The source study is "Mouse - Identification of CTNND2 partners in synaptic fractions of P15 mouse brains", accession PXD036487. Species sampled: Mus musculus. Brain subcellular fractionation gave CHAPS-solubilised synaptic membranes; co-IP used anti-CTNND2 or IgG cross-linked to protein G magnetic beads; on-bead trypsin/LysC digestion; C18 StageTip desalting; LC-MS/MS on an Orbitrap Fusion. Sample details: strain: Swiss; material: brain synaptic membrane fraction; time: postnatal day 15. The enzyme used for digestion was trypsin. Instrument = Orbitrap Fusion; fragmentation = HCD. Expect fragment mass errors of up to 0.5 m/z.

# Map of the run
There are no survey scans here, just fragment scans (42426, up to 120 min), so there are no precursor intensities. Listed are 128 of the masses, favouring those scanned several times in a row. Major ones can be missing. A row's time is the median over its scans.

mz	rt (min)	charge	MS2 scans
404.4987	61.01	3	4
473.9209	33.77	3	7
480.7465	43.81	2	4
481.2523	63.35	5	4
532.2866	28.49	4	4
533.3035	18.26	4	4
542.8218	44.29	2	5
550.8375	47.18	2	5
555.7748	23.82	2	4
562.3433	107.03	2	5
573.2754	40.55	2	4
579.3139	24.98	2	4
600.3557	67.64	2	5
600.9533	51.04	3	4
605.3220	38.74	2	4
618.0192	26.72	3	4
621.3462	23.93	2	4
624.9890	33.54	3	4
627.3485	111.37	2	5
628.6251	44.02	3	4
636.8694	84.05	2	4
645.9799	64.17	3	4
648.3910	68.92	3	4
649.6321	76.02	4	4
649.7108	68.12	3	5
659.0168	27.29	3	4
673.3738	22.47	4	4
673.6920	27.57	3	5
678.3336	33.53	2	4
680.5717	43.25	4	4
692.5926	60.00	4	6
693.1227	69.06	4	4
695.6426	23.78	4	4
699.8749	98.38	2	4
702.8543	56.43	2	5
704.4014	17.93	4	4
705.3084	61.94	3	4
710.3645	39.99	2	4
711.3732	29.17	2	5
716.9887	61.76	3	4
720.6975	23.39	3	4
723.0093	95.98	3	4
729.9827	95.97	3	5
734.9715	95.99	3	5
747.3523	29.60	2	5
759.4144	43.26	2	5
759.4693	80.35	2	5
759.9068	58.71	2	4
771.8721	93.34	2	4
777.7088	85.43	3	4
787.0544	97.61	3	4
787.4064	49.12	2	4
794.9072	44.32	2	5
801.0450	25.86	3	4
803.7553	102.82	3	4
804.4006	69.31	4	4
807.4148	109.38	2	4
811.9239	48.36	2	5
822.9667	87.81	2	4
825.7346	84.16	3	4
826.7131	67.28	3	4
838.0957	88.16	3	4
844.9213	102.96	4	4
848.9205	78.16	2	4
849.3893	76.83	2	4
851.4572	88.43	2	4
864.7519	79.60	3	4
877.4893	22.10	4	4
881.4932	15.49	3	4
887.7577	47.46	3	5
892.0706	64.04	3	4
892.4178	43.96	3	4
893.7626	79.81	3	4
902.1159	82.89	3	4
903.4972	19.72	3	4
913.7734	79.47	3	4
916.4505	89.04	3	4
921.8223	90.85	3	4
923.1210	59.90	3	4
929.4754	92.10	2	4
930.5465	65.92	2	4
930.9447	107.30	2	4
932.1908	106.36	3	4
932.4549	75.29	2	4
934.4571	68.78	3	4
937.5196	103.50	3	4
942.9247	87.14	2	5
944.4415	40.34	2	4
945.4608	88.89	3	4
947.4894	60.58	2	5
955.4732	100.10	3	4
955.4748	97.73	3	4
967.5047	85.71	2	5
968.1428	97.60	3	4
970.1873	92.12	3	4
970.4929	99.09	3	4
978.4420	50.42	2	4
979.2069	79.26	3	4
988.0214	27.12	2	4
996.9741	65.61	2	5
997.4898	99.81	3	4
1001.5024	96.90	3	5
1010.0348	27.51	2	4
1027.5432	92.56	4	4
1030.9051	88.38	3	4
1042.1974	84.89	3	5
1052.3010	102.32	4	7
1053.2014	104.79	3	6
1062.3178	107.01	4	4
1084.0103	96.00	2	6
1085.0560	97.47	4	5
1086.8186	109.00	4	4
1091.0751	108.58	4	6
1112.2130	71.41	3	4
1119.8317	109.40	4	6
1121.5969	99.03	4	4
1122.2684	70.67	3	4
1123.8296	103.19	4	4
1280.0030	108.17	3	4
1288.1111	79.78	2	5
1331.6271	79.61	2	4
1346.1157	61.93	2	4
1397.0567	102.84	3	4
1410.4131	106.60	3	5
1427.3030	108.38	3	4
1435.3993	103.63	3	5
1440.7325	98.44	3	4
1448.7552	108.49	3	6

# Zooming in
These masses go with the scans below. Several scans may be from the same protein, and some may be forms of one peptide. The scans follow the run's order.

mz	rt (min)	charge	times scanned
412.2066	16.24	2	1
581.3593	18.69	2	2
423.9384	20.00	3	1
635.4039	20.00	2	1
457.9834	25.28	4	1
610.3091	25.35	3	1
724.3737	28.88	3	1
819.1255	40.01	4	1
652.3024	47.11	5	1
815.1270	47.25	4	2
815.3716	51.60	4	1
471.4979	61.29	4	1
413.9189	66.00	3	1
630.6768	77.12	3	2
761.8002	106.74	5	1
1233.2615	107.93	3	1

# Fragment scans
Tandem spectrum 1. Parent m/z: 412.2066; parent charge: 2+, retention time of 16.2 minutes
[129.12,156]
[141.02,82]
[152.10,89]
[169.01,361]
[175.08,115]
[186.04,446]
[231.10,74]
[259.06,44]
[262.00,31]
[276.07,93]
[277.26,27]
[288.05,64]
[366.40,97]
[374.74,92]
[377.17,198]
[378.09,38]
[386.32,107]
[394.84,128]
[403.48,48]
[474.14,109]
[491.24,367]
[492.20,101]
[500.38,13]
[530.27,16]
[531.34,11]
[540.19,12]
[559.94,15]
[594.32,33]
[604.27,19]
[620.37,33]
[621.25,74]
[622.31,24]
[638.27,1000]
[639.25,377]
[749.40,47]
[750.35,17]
Assignments:
638.27: y5
186.04: b2
639.25: y5 isotope
491.24: y4
169.01: b2-NH3
377.17: y3
175.08: y1
474.14: y4-NH3
492.20: y4 isotope
276.07: y2
374.74: y6-H2O++
749.40: y6-NH3
259.06: y2-NH3
378.09: y3 isotope
620.37: y5-H2O
750.35: y6-NH3 isotope
530.27: b5-H2O
Best candidate: GQFNTTR (confidence 99%)

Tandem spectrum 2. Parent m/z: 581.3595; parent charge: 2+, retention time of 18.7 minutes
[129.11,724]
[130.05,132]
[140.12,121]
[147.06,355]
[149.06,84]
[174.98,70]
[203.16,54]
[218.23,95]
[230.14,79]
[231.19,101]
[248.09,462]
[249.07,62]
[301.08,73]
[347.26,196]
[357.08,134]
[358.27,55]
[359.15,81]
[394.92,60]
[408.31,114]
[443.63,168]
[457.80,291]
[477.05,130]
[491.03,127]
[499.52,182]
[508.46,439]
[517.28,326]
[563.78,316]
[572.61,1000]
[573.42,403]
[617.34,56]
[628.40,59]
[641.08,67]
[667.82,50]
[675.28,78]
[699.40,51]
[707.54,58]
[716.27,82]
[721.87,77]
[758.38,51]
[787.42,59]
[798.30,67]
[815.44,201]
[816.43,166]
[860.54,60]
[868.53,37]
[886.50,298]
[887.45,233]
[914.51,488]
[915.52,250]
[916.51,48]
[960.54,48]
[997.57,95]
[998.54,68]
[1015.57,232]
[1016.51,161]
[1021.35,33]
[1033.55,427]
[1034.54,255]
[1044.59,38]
Assignments:
572.61: p-H2O++
129.11: y1-H2O
914.51: b8
248.09: y2 or a2
508.46: b9++ or y9-H2O++
1033.55: y9
147.06: y1
517.28: y9++
886.50: y8
457.80: b8++
1034.54: y9 isotope
915.52: b8 isotope
1015.57: b9
815.44: y7 or b7
347.26: y3 or b3
408.31: y7++ or b7++
231.19: y2-NH3
997.57: b9-H2O
716.27: b6
230.14: y2-H2O
787.42: a7
617.34: b5
699.40: b6-NH3
868.53: y8-H2O
Best candidate: KFANRVVVTK (confidence 99%)

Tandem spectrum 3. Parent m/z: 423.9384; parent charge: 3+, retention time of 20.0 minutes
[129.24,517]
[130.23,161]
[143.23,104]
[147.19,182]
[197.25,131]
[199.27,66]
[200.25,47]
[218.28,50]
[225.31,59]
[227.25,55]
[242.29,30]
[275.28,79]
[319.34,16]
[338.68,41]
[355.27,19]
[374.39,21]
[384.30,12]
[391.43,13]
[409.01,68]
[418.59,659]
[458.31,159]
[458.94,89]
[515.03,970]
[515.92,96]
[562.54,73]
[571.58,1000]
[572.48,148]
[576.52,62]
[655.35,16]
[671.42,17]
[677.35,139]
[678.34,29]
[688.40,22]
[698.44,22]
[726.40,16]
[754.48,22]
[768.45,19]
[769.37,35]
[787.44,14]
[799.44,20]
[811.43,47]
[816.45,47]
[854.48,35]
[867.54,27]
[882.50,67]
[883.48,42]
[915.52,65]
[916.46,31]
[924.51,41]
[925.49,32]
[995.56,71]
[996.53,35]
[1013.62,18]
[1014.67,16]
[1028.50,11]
Assignments:
571.58: y11++
515.03: y10++
129.24: y1-H2O
147.19: y1
458.31: y9++
275.28: y3
995.56: b9
409.01: y8++
915.52: y9
225.31: b2-NH3
218.28: y2
816.45: y8
996.53: b9 isotope
916.46: y9 isotope
242.29: b2
688.40: y7
374.39: y4
Best candidate: KLLVQRASVGAK (confidence 99%)

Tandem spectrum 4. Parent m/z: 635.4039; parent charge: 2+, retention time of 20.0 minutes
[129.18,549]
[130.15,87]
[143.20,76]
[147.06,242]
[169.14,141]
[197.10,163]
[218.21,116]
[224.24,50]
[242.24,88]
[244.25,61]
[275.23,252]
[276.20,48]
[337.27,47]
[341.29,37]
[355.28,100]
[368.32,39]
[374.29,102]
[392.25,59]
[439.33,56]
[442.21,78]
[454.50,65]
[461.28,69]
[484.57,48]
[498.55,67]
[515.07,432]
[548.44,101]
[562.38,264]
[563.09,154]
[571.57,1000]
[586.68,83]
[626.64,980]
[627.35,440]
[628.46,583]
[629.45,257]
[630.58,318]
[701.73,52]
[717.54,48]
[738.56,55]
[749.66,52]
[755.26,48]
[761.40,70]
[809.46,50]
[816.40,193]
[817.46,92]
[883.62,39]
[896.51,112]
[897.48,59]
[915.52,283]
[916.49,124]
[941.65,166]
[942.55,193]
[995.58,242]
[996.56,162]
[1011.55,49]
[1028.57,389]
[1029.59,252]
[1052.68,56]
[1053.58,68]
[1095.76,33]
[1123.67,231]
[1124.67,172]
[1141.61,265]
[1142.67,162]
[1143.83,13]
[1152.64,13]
Same neutral mass as scan 3, in a different charge state and at about the same time. Shared peaks include scan 3's y1, y2, y3, y4, y8, y9, y10++ and y11++.
Assignments:
571.57: y11++
626.64: p-H2O++
129.18: y1-H2O or y3-H2O++
627.35: p-NH3++
515.07: y10++
1028.57: y10
915.52: y9
1141.61: y11
562.38: b11++ or y11-H2O++
275.23: y3
1029.59: y10 isotope
147.06: y1
995.58: b9
1123.67: b11
816.40: y8
996.56: b9 isotope
1142.67: y11 isotope
916.49: y9 isotope
218.21: y2
896.51: b8
374.29: y4
355.28: b3
817.46: y8 isotope
242.24: b2
461.28: y5
1052.68: b10
738.56: b6
224.24: b2-H2O
809.46: b7
1011.55: y10-NH3
337.27: b3-H2O
Best candidate: KLLVQRASVGAK (confidence 99%)

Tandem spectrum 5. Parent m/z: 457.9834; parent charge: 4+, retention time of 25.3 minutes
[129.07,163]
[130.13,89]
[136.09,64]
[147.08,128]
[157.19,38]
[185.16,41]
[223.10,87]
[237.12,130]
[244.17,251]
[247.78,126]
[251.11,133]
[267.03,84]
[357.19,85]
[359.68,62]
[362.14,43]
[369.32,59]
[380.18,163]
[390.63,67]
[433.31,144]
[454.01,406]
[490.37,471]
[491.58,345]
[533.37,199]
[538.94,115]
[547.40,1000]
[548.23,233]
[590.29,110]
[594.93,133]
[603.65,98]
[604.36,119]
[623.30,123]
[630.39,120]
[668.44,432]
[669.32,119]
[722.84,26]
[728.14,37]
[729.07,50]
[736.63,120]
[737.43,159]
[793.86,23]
Assignments:
547.40: y9++ or b8++
490.37: b7++
668.44: b10++
244.17: y2
129.07: a1 or y1-H2O
433.31: b6++
594.93: b9-H2O++
147.08: y1
247.78: y4++
623.30: y5
590.29: b4-NH3
357.19: y3
136.09: immonium Y
157.19: b2++
793.86: b12++
Best candidate: RRYMEENNLEHIPK (confidence 99%)

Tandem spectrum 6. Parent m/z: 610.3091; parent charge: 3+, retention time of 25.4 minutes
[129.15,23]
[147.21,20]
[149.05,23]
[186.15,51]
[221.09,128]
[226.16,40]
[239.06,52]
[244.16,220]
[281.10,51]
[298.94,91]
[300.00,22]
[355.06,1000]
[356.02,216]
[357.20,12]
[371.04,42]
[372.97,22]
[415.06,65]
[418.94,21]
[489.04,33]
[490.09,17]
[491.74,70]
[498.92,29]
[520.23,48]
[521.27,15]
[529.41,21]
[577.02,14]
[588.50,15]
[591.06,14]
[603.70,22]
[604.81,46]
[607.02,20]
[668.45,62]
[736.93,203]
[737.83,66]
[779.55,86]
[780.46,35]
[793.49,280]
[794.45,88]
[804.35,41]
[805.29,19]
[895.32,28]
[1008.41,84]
The same neutral mass as scan 5, at another charge and at about the same time. The peaks in common include that scan's b12++, y1 and y2.
Assignments:
793.49: b12++
244.16: y2
736.93: b11++
226.16: y2-H2O
147.21: y1
Best candidate: RRYMEENNLEHIPK (confidence 99%)

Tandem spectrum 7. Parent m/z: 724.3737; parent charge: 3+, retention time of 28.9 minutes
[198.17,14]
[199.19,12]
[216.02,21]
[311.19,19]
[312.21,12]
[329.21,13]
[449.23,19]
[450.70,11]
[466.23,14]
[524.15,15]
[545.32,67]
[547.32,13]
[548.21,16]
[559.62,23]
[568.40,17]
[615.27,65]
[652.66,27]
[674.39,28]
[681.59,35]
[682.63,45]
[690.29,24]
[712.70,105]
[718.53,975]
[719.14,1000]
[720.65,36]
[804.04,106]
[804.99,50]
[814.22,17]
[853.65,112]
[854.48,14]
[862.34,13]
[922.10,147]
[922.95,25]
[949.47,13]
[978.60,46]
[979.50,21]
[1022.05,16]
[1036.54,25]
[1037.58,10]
Assignments:
718.53: p-H2O+++
922.10: y17++
853.65: y16++ or b16-H2O++
804.04: y15++
545.32: y5
615.27: y17+++
978.60: y18++
674.39: y6
1036.54: y10
216.02: b2
1037.58: y10 isotope
Best candidate: QSIHVLERTASSSTEPSVSR (confidence 99%)

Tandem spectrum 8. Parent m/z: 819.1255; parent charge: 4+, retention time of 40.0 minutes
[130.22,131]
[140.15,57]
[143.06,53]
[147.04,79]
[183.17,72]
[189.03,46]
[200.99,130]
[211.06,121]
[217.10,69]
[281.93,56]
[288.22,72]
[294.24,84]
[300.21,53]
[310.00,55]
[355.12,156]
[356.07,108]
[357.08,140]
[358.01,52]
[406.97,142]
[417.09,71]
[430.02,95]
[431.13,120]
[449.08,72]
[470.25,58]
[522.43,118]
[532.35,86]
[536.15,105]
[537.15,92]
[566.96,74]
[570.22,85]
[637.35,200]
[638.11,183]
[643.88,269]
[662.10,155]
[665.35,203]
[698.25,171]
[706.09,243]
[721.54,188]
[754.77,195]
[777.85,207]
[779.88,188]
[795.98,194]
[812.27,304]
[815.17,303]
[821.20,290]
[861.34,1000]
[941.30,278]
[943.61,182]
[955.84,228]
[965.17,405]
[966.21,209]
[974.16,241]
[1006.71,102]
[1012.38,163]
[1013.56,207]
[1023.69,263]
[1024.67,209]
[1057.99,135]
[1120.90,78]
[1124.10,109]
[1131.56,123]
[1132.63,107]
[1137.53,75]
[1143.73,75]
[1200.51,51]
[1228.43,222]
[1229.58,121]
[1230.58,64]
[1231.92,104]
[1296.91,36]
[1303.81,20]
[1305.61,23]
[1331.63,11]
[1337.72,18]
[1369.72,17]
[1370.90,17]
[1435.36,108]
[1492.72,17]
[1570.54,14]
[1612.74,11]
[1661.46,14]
Assignments:
965.17: b19-H2O++ or b9
812.27: y6
941.30: y7
1023.69: b20++
974.16: b19++
1228.43: y10
665.35: y5
754.77: b22+++
1012.38: y8
662.10: b12++
357.08: b4
1057.99: b21-H2O++
1131.56: b22++
1229.58: y10 isotope
522.43: b15+++
536.15: y4
1231.92: b24++
147.04: y1
Best candidate: ASTPYNHHGSRDSGPPPSTVSEAEFEEIM(ox)K (confidence 99%)

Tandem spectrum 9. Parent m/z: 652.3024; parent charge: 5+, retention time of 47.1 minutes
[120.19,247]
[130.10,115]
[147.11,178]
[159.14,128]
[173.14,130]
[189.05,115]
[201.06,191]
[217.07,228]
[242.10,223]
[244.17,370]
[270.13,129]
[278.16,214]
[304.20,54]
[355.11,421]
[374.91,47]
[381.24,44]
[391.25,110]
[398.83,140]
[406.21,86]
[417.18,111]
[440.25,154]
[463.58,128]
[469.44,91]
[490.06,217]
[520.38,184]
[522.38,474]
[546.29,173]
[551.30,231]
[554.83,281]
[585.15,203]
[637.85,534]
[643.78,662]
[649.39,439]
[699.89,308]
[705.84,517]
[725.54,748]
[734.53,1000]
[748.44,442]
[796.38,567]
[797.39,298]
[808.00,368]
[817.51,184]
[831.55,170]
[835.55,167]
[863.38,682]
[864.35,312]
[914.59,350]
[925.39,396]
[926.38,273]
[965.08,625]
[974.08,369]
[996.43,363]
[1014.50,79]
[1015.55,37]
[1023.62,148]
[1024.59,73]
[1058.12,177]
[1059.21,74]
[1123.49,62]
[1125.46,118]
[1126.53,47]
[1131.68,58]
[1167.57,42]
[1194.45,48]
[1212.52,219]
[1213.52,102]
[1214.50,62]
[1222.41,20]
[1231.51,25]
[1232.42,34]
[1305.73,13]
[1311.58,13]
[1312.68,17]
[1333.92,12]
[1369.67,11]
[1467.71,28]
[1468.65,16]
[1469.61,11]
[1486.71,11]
Relative to scan 8, this peptide measures about 16.00 Da lighter. Shared peaks include scan 8's b15+++, b19++, b20++, b22++, b24++ and y1. Shifted by that mass: scan 8's y4 to 520.38, y5 to 649.39, y6 to 796.38, y7 to 925.39, y8 to 996.43.
Assignments:
734.53: b14++
965.08: b19-H2O++
796.38: y6
705.84: b13++
522.38: b15+++
649.39: y5
925.39: y7
974.08: b19++
996.43: y8
914.59: b18-H2O++
797.39: y6 isotope
554.83: b16+++
926.38: y7 isotope
120.19: immonium F
242.10: b3-H2O
1212.52: y10
278.16: y2
520.38: y4
147.11: y1
1058.12: b21-H2O++
831.55: b16++
1023.62: b20++
398.83: y6++
159.14: b2
1125.46: y9
130.10: y1-NH3
391.25: y3
1213.52: y10 isotope
1014.50: b20-H2O++
1131.68: b22++
1194.45: y10-H2O
1126.53: y9 isotope
1467.71: b14
1231.51: b24++
1222.41: b24-H2O++
1468.65: b14 isotope
1311.58: y11
Best candidate: ASTPYNHHGSRDSGPPPSTVSEAEFEEIMK (confidence 99%)

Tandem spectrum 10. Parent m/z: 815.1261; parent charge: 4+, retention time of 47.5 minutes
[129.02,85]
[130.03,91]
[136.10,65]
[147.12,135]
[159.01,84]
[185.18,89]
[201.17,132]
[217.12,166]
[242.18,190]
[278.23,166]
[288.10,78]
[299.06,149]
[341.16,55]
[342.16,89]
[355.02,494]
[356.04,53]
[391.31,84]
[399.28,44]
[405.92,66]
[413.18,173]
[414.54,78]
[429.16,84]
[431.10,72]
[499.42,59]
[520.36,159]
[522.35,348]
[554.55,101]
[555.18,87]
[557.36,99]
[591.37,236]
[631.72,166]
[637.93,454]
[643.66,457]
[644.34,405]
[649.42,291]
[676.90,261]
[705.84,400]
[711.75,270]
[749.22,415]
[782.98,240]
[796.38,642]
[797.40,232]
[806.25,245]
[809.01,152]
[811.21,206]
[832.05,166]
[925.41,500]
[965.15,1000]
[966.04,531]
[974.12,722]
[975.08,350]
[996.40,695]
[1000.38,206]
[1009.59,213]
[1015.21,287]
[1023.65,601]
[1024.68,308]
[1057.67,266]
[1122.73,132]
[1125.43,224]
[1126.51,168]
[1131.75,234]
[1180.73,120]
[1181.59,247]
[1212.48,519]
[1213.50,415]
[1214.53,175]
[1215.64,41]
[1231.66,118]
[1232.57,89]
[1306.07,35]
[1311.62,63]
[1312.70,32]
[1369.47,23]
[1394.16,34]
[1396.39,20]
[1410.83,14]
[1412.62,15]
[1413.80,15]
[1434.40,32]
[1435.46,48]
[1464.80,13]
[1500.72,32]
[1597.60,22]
The same neutral mass as scan 9, in a different charge state and at about the same time. Recurring here: that scan's y3, y5, y6, y7, y8, y9, y10 and y11.
Assignments:
974.12: b19++
996.40: y8
796.38: y6
1023.65: b20++
1212.48: y10
925.41: y7
1213.50: y10 isotope
705.84: b13++
522.35: b15+++
649.42: y5
711.75: b21+++
782.98: b15++
1131.75: b22++
797.40: y6 isotope
1125.43: y9
1000.38: y27+++
1126.51: y9 isotope
278.23: y2
147.12: y1
1231.66: b24++
130.03: y1-NH3
129.02: y1-H2O
159.01: b2
391.31: y3
136.10: immonium Y
1311.62: y11
1434.40: b27++
1413.80: y12 isotope
1412.62: y12
Best candidate: ASTPYNHHGSRDSGPPPSTVSEAEFEEIMK (confidence 99%)

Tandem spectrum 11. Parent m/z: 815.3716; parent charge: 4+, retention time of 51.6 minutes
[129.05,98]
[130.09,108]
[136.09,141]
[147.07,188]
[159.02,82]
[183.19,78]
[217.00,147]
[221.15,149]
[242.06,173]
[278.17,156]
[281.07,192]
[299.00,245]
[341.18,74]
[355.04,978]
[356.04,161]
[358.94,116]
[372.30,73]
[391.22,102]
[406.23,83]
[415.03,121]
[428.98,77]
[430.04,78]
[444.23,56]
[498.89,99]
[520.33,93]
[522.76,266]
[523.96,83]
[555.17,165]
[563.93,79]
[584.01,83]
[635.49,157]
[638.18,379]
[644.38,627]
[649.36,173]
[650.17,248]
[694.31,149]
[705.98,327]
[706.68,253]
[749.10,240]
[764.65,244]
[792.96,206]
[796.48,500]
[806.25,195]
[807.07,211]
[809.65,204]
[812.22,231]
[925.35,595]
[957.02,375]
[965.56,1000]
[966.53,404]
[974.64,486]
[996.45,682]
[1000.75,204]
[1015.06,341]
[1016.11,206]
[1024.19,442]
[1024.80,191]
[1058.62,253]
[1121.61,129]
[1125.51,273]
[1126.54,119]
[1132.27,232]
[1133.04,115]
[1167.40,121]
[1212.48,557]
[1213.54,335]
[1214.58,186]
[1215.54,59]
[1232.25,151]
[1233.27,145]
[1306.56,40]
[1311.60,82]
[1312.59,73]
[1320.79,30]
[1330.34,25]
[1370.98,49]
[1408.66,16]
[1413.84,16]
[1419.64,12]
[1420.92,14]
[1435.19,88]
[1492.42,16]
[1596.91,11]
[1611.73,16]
Relative to scan 9, this peptide measures about 0.98 Da heavier. Shared peaks include scan 9's y3, y5, y6, y7, y8, y9, y10 and y11.
Assignments:
965.56: b19-H2O++
996.45: y8
925.35: y7
1212.48: y10
796.48: y6
974.64: b19++
1024.19: b20++
957.02: b27+++
1015.06: b20-H2O++
1213.54: y10 isotope
1125.51: y9
522.76: b15+++
1058.62: b21-H2O++
650.17: b19+++
1132.27: b22++
1000.75: y27+++
147.07: y1
649.36: y5
242.06: b3-H2O
555.17: b16+++
278.17: y2
1232.25: b24++
136.09: immonium Y
1126.54: y9 isotope
130.09: y1-NH3
391.22: y3
498.89: y8++
129.05: y1-H2O
520.33: y4 or b5
1311.60: y11
159.02: b2
1306.56: b12-H2O
Best candidate: ASTPYN(deam)HHGSRDSGPPPSTVSEAEFEEIMK (confidence 75%); or ASTPYNHHGSR(cit)DSGPPPSTVSEAEFEEIMK (confidence 10%)
Too few site-determining ions to place the modification firmly.

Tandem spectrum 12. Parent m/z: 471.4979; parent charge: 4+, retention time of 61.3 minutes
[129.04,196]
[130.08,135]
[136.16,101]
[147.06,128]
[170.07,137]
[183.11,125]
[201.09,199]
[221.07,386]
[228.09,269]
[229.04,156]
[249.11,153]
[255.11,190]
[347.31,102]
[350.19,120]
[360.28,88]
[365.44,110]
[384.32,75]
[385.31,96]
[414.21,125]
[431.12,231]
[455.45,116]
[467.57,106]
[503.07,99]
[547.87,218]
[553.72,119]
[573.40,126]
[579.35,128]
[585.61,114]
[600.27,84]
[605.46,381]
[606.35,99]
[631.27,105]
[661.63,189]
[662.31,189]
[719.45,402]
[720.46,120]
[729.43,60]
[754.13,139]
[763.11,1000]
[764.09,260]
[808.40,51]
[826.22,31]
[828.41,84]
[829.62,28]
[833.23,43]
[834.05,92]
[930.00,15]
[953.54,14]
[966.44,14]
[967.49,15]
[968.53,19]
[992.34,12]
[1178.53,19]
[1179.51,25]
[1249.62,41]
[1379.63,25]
Assignments:
763.11: y13++
719.45: y12++
605.46: y10++
228.09: b2
547.87: y9++
129.04: y1-H2O
662.31: y11++
147.06: y1
573.40: y5
365.44: y6++
347.31: y3
828.41: y7 or y14++
729.43: y6
Best candidate: LNMSDLDEHVRLLAEK (confidence 99%)

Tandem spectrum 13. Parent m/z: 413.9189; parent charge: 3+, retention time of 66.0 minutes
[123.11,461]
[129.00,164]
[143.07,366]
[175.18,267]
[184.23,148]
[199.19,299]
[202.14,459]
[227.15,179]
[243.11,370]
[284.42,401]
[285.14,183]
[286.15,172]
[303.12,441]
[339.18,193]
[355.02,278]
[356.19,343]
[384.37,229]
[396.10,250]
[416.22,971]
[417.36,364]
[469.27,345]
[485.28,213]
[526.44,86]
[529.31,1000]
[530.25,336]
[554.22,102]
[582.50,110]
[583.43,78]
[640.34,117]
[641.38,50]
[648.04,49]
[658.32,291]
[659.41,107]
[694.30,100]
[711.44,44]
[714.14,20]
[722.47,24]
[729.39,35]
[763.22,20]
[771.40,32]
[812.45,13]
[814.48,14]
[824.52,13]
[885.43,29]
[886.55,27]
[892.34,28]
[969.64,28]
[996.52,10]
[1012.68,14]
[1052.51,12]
Assignments:
529.31: y4
416.22: y3
303.12: y2
417.36: y3 isotope
469.27: b4 or b8++
356.19: b6++
530.25: y4 isotope
199.19: a2
658.32: y5
175.18: y1
285.14: y2-H2O
227.15: b2
640.34: y5-H2O
659.41: y5 isotope
694.30: b6-NH3
641.38: y5-H2O isotope
711.44: b6
771.40: y6
885.43: y7
824.52: b7
Best candidate: LLQNLEILQR (confidence 99%)

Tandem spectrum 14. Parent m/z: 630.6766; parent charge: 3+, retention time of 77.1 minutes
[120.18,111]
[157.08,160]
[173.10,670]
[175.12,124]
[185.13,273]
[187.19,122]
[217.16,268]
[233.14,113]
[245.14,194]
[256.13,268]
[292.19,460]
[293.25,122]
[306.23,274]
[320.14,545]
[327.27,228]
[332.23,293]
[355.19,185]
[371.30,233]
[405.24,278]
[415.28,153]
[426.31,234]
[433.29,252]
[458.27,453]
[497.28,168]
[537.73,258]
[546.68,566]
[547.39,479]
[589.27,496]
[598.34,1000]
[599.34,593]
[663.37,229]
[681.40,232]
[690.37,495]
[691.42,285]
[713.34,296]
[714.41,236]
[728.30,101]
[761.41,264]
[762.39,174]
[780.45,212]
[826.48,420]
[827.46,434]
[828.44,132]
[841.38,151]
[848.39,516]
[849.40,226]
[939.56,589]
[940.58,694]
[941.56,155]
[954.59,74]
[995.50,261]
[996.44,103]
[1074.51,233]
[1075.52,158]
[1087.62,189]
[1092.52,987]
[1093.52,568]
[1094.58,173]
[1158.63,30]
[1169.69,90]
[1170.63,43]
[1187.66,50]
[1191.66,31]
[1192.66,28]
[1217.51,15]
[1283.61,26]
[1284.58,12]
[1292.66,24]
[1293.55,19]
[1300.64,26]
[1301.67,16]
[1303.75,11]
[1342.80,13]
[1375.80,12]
Assignments:
598.34: b7
1092.52: y10
1093.52: y10 isotope
546.68: y10++
848.39: y8
589.27: y5
690.37: y6
458.27: y4
691.42: y6 isotope
185.13: b2
256.13: b3
761.41: y7
995.50: y9
537.73: y10-H2O++
426.31: b5
371.30: y3
1074.51: y10-H2O
681.40: b8-H2O
327.27: b4
849.40: y8 isotope
780.45: b9-H2O
497.28: b6
157.08: a2 or y1-H2O
1075.52: y10-H2O isotope
175.12: y1
120.18: immonium F
996.44: y9 isotope
1191.66: y11
1192.66: y11 isotope
1283.61: b14-H2O
1292.66: y12
1293.55: y12 isotope
1301.67: b14
1284.58: b14-H2O isotope
Best candidate: LAAAVATTVPFSATMSPVR (confidence 99%)

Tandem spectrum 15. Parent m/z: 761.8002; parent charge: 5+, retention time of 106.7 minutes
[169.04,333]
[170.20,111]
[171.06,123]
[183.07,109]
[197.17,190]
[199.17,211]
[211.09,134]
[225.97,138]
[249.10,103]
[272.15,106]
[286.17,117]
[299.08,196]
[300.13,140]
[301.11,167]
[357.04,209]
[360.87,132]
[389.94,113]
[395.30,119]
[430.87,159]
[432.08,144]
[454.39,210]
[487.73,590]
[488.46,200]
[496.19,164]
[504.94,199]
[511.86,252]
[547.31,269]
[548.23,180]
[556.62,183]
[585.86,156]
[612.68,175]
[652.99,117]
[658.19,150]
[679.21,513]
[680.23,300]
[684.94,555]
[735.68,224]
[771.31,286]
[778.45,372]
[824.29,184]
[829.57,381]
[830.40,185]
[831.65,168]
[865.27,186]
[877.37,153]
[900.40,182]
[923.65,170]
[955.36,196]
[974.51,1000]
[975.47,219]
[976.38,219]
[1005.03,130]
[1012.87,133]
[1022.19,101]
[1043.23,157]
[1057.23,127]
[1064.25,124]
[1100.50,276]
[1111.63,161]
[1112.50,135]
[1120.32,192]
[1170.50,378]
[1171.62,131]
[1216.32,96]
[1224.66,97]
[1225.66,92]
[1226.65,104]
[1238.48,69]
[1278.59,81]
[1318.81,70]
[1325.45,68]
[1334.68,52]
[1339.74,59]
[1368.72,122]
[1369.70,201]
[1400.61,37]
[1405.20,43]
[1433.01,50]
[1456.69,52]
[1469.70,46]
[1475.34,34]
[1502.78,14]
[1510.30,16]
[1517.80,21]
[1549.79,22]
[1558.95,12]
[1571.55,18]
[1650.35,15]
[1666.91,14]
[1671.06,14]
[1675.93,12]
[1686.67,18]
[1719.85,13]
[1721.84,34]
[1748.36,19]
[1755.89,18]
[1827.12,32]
Assignments:
974.51: y9
487.73: y9++
684.94: y13++
679.21: y6
1170.50: y11
778.45: y7
680.23: y6 isotope
771.31: b8
735.68: y14++
975.47: y9 isotope
1111.63: b12
585.86: y11++
877.37: y8
658.19: b7
1112.50: b12 isotope
1171.62: y11 isotope
1368.72: y13
1224.66: b13
1225.66: b13 isotope
1469.70: y14
Best candidate: AMQAAGQIPATALLPTM(ox)TPDGLAVTPTPVPVVGSQMTR (confidence 90%)

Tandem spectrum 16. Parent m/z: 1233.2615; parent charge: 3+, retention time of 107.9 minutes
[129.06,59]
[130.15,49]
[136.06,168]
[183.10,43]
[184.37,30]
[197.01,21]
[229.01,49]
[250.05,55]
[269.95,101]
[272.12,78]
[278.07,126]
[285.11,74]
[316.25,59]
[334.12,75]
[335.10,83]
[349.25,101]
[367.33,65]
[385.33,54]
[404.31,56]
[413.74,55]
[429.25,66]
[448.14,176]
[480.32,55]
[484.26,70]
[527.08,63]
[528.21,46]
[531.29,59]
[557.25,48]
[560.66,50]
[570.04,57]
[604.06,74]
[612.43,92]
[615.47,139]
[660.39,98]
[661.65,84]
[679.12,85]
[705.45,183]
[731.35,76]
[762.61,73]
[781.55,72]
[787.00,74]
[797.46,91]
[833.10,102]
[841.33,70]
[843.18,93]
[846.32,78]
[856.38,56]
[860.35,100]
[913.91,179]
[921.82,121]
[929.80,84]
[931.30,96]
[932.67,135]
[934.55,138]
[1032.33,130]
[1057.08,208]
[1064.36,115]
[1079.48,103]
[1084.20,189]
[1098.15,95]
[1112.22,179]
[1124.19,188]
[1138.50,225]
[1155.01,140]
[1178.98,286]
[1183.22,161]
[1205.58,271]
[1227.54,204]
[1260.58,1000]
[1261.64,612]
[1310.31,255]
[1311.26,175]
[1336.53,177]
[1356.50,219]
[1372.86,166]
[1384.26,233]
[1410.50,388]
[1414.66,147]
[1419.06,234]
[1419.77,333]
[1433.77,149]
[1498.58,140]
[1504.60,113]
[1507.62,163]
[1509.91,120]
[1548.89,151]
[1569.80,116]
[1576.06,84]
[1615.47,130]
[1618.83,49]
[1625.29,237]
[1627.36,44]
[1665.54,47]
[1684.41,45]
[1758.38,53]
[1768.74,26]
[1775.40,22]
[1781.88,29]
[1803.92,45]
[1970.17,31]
Assignments: -
Best candidate: unidentified

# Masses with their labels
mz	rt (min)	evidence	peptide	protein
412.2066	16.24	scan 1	GQFNTTR	Osbpl6
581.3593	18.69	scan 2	KFANRVVVTK	U2af2
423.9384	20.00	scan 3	KLLVQRASVGAK	U2af2
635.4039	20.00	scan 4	KLLVQRASVGAK	U2af2
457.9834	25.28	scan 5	RRYMEENNLEHIPK	Osbpl6
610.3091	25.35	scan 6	RRYMEENNLEHIPK	Osbpl6
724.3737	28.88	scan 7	QSIHVLERTASSSTEPSVSR	Osbpl6
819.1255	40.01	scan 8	ASTPYNHHGSRDSGPPPSTVSEAEFEEIM(ox)K	Cpsf7
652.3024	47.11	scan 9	ASTPYNHHGSRDSGPPPSTVSEAEFEEIMK	Cpsf7
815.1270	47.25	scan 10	ASTPYNHHGSRDSGPPPSTVSEAEFEEIMK	Cpsf7
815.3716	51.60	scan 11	ASTPYN(deam)HHGSRDSGPPPSTVSEAEFEEIMK (site uncertain)	Cpsf7
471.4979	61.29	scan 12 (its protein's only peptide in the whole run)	LNMSDLDEHVRLLAEK	Ampd3 (rests on one peptide)
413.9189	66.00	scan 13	LLQNLEILQR	Osbpl6
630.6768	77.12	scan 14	LAAAVATTVPFSATMSPVR	Osbpl6
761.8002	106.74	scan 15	AMQAAGQIPATALLPTM(ox)TPDGLAVTPTPVPVVGSQMTR	U2af2
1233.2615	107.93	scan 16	no label	-

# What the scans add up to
- Scans 1, 5, 6, 7, 13 and 14: 5 peptides of Oxysterol-binding protein-related protein 6 (Osbpl6, Q8BXR9). These scans cover residues 34-53, 278-287, 336-342, 347-365 and 908-921 of its 959 residues.
- Scans 2, 3, 4 and 15: 3 peptides of Splicing factor U2AF 65 kDa subunit (U2af2, P26369). These scans cover residues 109-146, 329-340 and 453-462 of its 475 residues.